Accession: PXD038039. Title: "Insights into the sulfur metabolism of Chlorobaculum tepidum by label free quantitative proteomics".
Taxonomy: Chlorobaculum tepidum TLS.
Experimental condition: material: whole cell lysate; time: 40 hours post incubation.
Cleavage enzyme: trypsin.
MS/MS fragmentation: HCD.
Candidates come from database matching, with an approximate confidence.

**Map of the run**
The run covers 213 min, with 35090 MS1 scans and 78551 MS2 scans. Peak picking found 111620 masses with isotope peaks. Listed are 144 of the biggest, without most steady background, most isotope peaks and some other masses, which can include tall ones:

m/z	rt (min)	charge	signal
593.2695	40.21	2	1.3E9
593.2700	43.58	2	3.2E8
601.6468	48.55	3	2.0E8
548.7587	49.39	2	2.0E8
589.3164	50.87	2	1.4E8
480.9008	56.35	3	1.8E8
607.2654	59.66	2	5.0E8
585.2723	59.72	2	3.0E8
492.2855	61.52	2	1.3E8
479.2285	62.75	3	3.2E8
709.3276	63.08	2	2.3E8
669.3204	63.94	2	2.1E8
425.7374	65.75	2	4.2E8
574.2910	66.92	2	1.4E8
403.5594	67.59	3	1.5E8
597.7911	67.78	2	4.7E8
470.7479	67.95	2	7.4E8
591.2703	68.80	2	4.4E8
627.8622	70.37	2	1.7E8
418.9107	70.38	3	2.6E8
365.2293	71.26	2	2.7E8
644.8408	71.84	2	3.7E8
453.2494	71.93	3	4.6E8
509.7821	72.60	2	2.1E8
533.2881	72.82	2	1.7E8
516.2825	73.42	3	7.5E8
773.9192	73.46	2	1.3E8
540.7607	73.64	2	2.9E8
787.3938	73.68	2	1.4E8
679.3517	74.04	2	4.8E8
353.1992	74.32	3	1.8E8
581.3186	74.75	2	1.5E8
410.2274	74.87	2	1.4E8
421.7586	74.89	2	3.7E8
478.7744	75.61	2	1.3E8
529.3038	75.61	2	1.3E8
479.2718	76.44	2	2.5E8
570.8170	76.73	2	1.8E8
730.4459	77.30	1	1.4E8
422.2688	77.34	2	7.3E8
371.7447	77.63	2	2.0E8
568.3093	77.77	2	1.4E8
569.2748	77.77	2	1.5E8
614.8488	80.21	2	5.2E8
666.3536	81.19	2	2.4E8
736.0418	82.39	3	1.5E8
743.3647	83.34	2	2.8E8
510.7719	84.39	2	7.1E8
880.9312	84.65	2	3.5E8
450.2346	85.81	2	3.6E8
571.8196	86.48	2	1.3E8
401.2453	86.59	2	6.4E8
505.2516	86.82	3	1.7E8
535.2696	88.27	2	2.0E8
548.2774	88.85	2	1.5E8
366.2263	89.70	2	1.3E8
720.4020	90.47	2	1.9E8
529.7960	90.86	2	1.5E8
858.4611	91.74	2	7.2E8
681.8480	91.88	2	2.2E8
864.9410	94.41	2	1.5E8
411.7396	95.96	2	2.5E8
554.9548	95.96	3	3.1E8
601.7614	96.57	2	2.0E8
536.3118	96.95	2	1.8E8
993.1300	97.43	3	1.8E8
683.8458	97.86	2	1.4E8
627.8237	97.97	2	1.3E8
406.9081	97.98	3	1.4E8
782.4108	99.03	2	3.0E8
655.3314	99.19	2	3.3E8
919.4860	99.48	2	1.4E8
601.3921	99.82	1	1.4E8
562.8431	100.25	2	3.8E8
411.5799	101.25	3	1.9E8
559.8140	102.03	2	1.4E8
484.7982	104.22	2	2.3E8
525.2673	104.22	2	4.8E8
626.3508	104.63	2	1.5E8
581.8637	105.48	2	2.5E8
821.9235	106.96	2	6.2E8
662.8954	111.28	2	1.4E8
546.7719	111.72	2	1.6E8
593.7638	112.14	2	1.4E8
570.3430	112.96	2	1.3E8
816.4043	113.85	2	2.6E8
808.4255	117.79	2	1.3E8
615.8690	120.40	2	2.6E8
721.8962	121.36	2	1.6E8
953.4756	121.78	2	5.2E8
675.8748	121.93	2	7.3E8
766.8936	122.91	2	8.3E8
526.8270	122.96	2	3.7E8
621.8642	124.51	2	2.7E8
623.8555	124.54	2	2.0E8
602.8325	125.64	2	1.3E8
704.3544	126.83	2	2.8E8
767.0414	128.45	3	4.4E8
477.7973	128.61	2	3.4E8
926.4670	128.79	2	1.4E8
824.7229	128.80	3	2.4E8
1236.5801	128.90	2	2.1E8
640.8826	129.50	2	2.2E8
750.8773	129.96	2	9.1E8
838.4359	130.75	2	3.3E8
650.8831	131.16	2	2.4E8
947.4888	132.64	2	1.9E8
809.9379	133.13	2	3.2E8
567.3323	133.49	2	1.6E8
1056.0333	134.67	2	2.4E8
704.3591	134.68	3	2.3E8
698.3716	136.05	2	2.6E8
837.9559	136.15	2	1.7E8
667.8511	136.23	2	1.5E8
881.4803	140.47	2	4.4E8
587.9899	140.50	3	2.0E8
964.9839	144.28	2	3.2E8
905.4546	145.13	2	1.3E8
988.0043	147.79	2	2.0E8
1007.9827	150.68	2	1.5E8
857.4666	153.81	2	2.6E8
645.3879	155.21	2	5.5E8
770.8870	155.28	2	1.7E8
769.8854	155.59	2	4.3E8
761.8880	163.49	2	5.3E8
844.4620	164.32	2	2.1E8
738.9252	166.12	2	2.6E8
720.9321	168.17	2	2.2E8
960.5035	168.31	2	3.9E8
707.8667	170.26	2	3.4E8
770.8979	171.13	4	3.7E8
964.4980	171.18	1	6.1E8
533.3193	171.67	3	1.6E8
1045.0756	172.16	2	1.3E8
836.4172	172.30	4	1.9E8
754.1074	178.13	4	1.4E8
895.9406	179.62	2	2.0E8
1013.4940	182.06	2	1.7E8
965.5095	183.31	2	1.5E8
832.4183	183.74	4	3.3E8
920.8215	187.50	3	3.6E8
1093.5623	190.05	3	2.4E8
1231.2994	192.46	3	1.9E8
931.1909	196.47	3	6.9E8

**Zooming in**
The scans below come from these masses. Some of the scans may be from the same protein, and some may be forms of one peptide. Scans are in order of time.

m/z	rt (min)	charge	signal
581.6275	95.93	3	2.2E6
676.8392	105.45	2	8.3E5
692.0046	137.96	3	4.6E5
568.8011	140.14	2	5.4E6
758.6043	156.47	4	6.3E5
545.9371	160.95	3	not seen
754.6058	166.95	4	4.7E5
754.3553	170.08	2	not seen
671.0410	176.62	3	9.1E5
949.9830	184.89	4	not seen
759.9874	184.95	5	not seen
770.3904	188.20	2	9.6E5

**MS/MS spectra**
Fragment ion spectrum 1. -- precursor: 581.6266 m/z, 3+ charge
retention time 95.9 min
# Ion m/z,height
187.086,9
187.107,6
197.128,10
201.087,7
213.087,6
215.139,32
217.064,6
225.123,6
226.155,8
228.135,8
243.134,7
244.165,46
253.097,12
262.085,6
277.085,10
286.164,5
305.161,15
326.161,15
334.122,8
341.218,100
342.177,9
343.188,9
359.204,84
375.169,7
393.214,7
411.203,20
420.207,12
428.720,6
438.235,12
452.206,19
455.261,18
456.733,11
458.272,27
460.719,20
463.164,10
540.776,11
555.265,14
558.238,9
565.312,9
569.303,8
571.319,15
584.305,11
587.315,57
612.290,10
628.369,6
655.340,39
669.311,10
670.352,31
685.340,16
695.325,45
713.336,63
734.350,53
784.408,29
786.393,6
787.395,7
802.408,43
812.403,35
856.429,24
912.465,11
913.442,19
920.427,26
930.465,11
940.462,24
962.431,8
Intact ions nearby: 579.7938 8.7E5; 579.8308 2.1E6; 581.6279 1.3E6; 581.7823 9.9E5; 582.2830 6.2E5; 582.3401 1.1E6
Matches:
#1 WRPDGTVQFAENPPK via the M+1 peak: 99%
From: Alpha-1,4-glucan:maltose-1-phosphate maltosyltransferase (glgE, Q8KAR6)
What each peak is: y2 (244.165) | y3 (341.218) | y4 (455.261) | y4²⁺ (228.135) | y5 (584.305) | y6 (655.340) | y7 (802.408) | y8 (930.465) | b2 (343.188) | b4 (555.265) | b5 (612.290) | b6 (713.336) | b7 (812.403) | b8 (940.462) | y2-H2O (226.155) | y4-NH3 (438.235) | y8-H2O (912.465) | y8-NH3 (913.442) | y8-H2O²⁺ (456.733) | b2-NH3 (326.161) | b6-H2O (695.325) | a6 (685.340) | a7 (784.408) | int(AE) (201.087) | int(PD) (213.087)

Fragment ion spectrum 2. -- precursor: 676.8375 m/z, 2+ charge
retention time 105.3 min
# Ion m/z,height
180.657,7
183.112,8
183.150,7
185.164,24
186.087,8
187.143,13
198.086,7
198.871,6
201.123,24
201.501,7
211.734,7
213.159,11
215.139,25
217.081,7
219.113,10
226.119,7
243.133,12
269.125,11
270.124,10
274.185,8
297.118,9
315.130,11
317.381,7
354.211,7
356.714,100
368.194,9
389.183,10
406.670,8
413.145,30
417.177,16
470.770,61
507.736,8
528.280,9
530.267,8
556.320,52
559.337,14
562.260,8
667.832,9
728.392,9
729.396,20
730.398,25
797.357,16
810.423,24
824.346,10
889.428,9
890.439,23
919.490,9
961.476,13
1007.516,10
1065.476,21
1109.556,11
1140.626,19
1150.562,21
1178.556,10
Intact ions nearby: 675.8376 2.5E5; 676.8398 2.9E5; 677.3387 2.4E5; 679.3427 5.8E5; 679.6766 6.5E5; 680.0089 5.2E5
Matches:
#1 [Gln->pyro-Glu]-QWDLDRPGNIR: 99%
From: Alpha-1,4-glucan:maltose-1-phosphate maltosyltransferase (glgE, Q8KAR6)
What each peak is: y5 (556.320) | y6²⁺ (356.714) | y8²⁺ (470.770) | y9²⁺ (528.280) | b3 (413.145) | b6 (797.357) | b9 (1065.476) | b10 (1178.556) | y7-NH3 (810.423) | a2 (270.124) | a10 (1150.562) | parent-H2O²⁺ (667.832) | int(PGN) (269.125)

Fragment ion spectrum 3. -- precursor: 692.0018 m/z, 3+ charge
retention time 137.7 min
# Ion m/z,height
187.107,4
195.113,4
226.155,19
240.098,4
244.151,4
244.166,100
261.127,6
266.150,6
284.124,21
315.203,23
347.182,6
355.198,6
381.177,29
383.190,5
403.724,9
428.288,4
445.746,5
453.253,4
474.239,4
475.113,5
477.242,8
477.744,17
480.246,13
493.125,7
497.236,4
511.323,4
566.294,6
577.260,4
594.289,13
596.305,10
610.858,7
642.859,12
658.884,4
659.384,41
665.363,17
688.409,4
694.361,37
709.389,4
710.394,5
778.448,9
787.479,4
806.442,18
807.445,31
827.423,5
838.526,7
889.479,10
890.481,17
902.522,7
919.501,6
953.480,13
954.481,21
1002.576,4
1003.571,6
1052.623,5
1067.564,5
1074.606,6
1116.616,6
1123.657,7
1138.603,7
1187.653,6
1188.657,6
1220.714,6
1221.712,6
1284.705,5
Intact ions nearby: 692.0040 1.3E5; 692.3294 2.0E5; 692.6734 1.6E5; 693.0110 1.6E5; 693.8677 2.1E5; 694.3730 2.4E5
Matches:
#1 EQYPETM[Oxidation]FLAEAFTRPK: 60%
#2 other: 40%
From: Alpha-1,4-glucan:maltose-1-phosphate maltosyltransferase (glgE, Q8KAR6), if the peptide is right
What each peak is: y2 (244.166) | y8 (919.501) | y14²⁺ (827.423) | y2-H2O (226.155) | b2-H2O (240.098)

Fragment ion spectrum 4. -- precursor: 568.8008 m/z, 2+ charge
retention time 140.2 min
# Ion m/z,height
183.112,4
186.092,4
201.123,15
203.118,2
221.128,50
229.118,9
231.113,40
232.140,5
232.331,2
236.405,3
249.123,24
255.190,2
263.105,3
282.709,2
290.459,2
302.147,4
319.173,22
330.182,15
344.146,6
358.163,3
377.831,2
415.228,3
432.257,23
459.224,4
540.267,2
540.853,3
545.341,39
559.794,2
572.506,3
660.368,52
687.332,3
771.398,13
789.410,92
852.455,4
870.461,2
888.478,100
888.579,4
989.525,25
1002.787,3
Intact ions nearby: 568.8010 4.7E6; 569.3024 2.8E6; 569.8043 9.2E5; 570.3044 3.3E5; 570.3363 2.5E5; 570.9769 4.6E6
Matches:
#1 FTVEDLISGR: 99%
From: Alpha-1,4-glucan:maltose-1-phosphate maltosyltransferase (glgE, Q8KAR6)
What each peak is: y2 (232.140) | y3 (319.173) | y4 (432.257) | y5 (545.341) | y6 (660.368) | y7 (789.410) | y8 (888.478) | y9 (989.525) | b2 (249.123) | y3-NH3 (302.147) | y4-NH3 (415.228) | y7-H2O (771.398) | y8-H2O (870.461) | b2-H2O (231.113) | b3-H2O (330.182) | b4-H2O (459.224) | b6-H2O (687.332) | a2 (221.128) | parent-H2O²⁺ (559.794) | int(TV-H2O) (183.112) | int(TV) (201.123) | int(VE) (229.118) | int(VED) (344.146) | int(EDL) (358.163)

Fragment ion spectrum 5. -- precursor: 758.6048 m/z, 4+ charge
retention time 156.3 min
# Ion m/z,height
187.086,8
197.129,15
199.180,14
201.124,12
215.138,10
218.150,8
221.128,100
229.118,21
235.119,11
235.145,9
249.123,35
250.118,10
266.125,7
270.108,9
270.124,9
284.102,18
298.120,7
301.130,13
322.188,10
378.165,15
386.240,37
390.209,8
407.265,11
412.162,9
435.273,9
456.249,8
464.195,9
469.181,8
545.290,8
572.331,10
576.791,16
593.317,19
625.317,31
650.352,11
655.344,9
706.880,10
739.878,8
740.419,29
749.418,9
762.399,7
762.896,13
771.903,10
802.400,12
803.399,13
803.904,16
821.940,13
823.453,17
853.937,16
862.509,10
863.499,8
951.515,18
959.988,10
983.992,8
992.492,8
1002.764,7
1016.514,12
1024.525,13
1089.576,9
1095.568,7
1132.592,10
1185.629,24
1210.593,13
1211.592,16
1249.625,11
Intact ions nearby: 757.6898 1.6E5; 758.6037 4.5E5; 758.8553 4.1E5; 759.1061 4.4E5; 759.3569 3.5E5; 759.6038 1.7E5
Matches:
#1 TFEWNGEWNYVELNPHQM[Oxidation]PAHIFR: 90%
From: Alpha-1,4-glucan:maltose-1-phosphate maltosyltransferase (glgE, Q8KAR6)
What each peak is: y2 (322.188) | y3 (435.273) | y4 (572.331) | y6 (740.419) | y9²⁺ (576.791) | y10 (1249.625) | y10²⁺ (625.317) | y13²⁺ (803.399) | b2 (249.123) | b3 (378.165) | y7-CH4SO (823.453) | y8-CH4SO (951.515) | y10-CH4SO (1185.629) | y10-CH4SO²⁺ (593.317) | a2 (221.128) | int(WNY) (464.195) | y13²⁺ 13C (803.904)

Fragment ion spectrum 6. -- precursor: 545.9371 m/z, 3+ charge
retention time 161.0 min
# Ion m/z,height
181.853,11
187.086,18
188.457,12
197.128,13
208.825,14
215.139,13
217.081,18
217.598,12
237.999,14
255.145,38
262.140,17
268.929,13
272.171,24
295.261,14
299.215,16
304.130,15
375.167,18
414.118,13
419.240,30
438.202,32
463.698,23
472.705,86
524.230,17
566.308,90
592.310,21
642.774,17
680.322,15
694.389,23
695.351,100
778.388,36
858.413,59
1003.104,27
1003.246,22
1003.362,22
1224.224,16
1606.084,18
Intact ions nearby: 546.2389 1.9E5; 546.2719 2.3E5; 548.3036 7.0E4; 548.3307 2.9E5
Matches:
#1 KAGFSTWYEFFPR: 99%
From: Alpha-1,4-glucan:maltose-1-phosphate maltosyltransferase (glgE, Q8KAR6)
What each peak is: y2 (272.171) | y3 (419.240) | y4 (566.308) | y5 (695.351) | y6 (858.413) | b6 (592.310) | b7 (778.388) | y2-NH3 (255.145) | int(STW) (375.167)

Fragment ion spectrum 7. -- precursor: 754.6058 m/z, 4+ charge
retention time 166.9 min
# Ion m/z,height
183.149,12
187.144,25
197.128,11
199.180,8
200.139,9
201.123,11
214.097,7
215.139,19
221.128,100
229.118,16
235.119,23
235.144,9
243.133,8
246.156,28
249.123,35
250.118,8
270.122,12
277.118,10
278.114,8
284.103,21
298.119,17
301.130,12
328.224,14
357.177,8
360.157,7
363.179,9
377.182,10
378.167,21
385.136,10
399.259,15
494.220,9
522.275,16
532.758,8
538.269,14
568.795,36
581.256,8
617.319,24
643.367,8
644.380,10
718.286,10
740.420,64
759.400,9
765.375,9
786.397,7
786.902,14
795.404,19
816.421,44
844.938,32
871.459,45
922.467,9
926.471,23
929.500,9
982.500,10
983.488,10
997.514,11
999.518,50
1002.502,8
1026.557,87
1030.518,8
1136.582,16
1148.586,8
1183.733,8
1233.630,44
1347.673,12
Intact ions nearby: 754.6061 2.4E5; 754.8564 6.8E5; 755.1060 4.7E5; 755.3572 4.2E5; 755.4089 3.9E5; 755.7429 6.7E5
Against scan 5, the neutral mass is about 16.00 Da lighter. Recurring here: scan 5's b2, b3 and y6. Shifted by that mass, divided by the ion's charge: scan 5's y9²⁺ to 568.795, y10 to 1233.630, y10²⁺ to 617.319, y13²⁺ to 795.404.
Matches:
#1 TFEWNGEWNYVELNPHQMPAHIFR: 99%
From: Alpha-1,4-glucan:maltose-1-phosphate maltosyltransferase (glgE, Q8KAR6)
What each peak is: y5 (643.367) | y6 (740.420) | y7 (871.459) | y8 (999.518) | y9 (1136.582) | y9²⁺ (568.795) | y10 (1233.630) | y10²⁺ (617.319) | y11 (1347.673) | y13²⁺ (795.404) | y14²⁺ (844.938) | y15²⁺ (926.471) | y16²⁺ (983.488) | b2 (249.123) | b3 (378.167) | y8-NH3 (982.500) | y13-H2O²⁺ (786.397) | b3-H2O (360.157) | b6-NH3 (718.286) | a2 (221.128) | int(VE-CO) (201.123) | int(VE) (229.118) | int(PH) (235.119) | int(EL) (243.133) | int(NY-CO) (250.118) | int(FE) (277.118) | int(NY) (278.114) | int(WN) (301.130) | int(ELN) (357.177) | int(PHQ) (363.179) | int(NYV) (377.182) | int(PHQM) (494.220) | y13-H2O²⁺ 13C (786.902)
Further peaks fit a co-eluting peptide: TILALGPDDTIQPIGDLAVDAR [z=3] - b2 (215.139) | y2 (246.156) | b3 (328.224) | b4 (399.259) | y7 (759.400) | y8 (816.421) | y9 (929.500) | b10 (997.514) | y10 (1026.557)

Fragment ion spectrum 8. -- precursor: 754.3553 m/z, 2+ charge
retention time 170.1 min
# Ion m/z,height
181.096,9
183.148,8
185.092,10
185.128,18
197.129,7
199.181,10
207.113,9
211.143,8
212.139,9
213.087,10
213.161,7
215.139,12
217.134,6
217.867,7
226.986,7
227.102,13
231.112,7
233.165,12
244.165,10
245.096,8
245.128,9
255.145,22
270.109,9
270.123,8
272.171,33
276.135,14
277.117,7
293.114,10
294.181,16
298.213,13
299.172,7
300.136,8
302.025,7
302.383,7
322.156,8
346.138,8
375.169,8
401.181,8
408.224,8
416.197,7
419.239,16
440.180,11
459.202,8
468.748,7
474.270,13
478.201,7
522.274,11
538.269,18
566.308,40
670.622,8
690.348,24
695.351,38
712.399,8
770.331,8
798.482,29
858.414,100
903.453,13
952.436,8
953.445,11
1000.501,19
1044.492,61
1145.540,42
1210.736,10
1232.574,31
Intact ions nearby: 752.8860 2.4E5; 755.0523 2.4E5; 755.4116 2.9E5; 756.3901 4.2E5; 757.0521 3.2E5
Compared with scan 6, the neutral mass is about 128.09 Da lighter. Recurring here: scan 6's y2, y3, y4, y5 and y6.
Matches:
#1 AGFSTWYEFFPR: 99%
From: Alpha-1,4-glucan:maltose-1-phosphate maltosyltransferase (glgE, Q8KAR6)
What each peak is: y2 (272.171) | y3 (419.239) | y4 (566.308) | y5 (695.351) | y6 (858.414) | y7 (1044.492) | y8 (1145.540) | y9 (1232.574) | b3 (276.135) | y2-NH3 (255.145) | int(FP-CO) (217.134) | int(FP) (245.128) | int(EF) (277.117) | int(YE) (293.114) | int(STW) (375.169) | int(YEF) (440.180)

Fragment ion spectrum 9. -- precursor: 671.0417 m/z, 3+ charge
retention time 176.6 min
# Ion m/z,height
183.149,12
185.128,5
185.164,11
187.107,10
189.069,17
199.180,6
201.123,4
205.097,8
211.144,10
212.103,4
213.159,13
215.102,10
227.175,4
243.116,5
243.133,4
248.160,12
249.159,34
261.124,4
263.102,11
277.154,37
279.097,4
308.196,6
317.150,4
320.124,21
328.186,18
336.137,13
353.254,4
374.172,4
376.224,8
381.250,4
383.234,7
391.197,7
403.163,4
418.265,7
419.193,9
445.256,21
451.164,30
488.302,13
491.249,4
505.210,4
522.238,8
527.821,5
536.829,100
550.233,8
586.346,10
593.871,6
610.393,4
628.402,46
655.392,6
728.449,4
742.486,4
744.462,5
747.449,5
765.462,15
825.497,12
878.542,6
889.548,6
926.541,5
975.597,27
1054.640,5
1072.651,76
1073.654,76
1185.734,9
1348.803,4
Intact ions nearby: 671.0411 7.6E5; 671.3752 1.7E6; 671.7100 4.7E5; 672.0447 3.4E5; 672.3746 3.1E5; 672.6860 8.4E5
Matches:
#1 MGFDVIYLPPIHPIGLTK: 99%
From: Alpha-1,4-glucan:maltose-1-phosphate maltosyltransferase (glgE, Q8KAR6)
What each peak is: y2 (248.160) | y4 (418.265) | y6 (628.402) | y7 (765.462) | y7²⁺ (383.234) | y8 (878.542) | y9 (975.597) | y9²⁺ (488.302) | y10 (1072.651) | y10²⁺ (536.829) | y11 (1185.734) | y12 (1348.803) | b2 (189.069) | b3 (336.137) | b4 (451.164) | b5 (550.233) | y4-NH3²⁺ (201.123) | y6-H2O (610.393) | y7-H2O (747.449) | y10-H2O (1054.640) | y10-H2O²⁺ (527.821) | a5 (522.238) | int(LP-CO) (183.149) | int(VI-CO) (185.164) | int(DV-CO) (187.107) | int(GF) (205.097) | int(LP) (211.144) | int(VI) (213.159) | int(DV) (215.102) | int(IY-CO) (249.159) | int(FD) (263.102) | int(IY) (277.154) | int(LPP) (308.196) | int(GFD) (320.124) | int(DVI) (328.186) | int(VIY) (376.224) | int(PIGL) (381.250) | int(GFDV) (419.193) | int(PPIH) (445.256) | int(DVIY) (491.249) | int(PPIHPI) (655.392) | y10 13C (1073.654)

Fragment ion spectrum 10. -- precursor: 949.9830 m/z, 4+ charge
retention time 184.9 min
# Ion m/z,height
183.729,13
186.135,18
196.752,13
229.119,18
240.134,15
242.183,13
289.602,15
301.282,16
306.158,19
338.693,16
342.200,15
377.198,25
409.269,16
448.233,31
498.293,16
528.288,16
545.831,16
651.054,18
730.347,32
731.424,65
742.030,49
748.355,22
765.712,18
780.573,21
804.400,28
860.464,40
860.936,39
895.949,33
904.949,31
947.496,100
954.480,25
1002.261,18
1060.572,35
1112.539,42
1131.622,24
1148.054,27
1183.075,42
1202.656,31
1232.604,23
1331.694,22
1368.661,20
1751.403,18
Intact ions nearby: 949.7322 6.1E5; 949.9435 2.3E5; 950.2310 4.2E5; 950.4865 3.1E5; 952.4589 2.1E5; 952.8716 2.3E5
Matches:
#1 AKDEDAGTLHHYVGLLSVGGSDAAVEAALSEGLLAAMR via the M+2 peak: 90%
From: Alpha-1,4-glucan:maltose-1-phosphate maltosyltransferase (glgE, Q8KAR6)
What each peak is: y2 (306.158) | y3 (377.198) | y4 (448.233) | y7 (731.424) | y8 (860.464) | y9 (947.496) | y10 (1060.572) | y11 (1131.622) | y12 (1202.656) | y13 (1331.694) | b15²⁺ (804.400) | b16²⁺ (860.936) | b24²⁺ (1183.075) | b25²⁺ (1232.604) | b17-NH3²⁺ (895.949) | int(VE) (229.119)

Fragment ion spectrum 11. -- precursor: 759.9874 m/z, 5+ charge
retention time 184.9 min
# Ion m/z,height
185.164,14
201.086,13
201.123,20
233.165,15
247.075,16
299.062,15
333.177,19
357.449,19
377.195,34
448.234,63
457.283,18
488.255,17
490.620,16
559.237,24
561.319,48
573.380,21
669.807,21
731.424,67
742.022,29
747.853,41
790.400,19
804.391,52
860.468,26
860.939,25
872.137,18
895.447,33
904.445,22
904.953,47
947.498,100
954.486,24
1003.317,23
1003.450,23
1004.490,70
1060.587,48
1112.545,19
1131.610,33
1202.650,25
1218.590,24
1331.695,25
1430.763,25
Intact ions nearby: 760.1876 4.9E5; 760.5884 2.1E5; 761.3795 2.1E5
Matches:
#1 AKDEDAGTLHHYVGLLSVGGSDAAVEAALSEGLLAAMR via the M+1 peak: 90%
From: Alpha-1,4-glucan:maltose-1-phosphate maltosyltransferase (glgE, Q8KAR6)
What each peak is: y3 (377.195) | y4 (448.234) | y5 (561.319) | y7 (731.424) | y8 (860.468) | y9 (947.498) | y10 (1060.587) | y11 (1131.610) | y12 (1202.650) | y13 (1331.695) | y14 (1430.763) | b5 (559.237) | b12²⁺ (669.807) | b14²⁺ (747.853) | b15²⁺ (804.391) | b16²⁺ (860.939) | b17²⁺ (904.445) | b17-H2O²⁺ (895.447) | int(EA) (201.086) | int(LS) (201.123) | b17²⁺ 13C (904.953)

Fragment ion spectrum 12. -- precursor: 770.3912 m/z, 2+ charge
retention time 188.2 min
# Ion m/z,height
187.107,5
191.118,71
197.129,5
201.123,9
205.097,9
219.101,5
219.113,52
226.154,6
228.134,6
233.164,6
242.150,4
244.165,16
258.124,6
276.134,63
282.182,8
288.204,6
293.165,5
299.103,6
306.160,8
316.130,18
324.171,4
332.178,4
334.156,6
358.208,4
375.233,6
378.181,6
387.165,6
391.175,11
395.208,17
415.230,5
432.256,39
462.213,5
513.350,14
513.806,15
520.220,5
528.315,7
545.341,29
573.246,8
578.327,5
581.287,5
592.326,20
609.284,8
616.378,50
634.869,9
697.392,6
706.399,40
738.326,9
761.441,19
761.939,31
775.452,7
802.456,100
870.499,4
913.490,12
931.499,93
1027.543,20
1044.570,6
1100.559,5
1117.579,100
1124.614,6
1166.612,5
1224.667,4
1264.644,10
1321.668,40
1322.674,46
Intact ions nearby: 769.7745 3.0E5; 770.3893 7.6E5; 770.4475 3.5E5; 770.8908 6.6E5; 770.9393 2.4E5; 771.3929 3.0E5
Matches:
#1 AFGFWEWALGSIR: 99%
From: Alpha-1,4-glucan:maltose-1-phosphate maltosyltransferase (glgE, Q8KAR6)
What each peak is: y2 (288.204) | y3 (375.233) | y4 (432.256) | y5 (545.341) | y6 (616.378) | y7 (802.456) | y8 (931.499) | y9 (1117.579) | y10 (1264.644) | y11 (1321.668) | b2 (219.113) | b3 (276.134) | b5 (609.284) | b6 (738.326) | y3-NH3 (358.208) | y4-NH3 (415.230) | y5-NH3 (528.315) | y8-H2O (913.490) | y9-NH3 (1100.559) | b3-H2O (258.124) | a2 (191.118) | a5 (581.287) | int(SI) (201.123) | int(FG) (205.097) | int(ALG) (242.150) | int(FW-CO) (306.160) | int(WE) (316.130) | int(FW) (334.156) | int(EWA) (387.165) | int(GFW) (391.175) | int(GFWE) (520.220) | int(WEWA) (573.246) | y11 13C (1322.674)

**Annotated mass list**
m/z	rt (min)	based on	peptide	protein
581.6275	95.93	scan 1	WRPDGTVQFAENPPK via the M+1 peak	glgE
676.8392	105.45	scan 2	[Gln->pyro-Glu]-QWDLDRPGNIR	glgE
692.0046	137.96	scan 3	EQYPETM[Oxidation]FLAEAFTRPK (uncertain)	glgE, if the peptide is right
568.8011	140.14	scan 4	FTVEDLISGR	glgE
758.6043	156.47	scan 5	TFEWNGEWNYVELNPHQM[Oxidation]PAHIFR	glgE
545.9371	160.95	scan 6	KAGFSTWYEFFPR	glgE
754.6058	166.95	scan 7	TFEWNGEWNYVELNPHQMPAHIFR	glgE
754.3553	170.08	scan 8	AGFSTWYEFFPR	glgE
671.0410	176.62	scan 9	MGFDVIYLPPIHPIGLTK	glgE
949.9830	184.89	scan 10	AKDEDAGTLHHYVGLLSVGGSDAAVEAALSEGLLAAMR via the M+2 peak	glgE
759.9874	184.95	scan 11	AKDEDAGTLHHYVGLLSVGGSDAAVEAALSEGLLAAMR via the M+1 peak	glgE
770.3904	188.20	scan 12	AFGFWEWALGSIR	glgE

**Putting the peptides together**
- Scans 1, 2, 4, 5, 6, 7, 8, 9, 10, 11 and 12: 9 peptides of Alpha-1,4-glucan:maltose-1-phosphate maltosyltransferase (glgE, Q8KAR6). These scans cover residues 146-183, 206-218, 243-260, 339-353, 399-411, 539-549 and 632-665 of its 670 residues. Scan 3 may belong here too.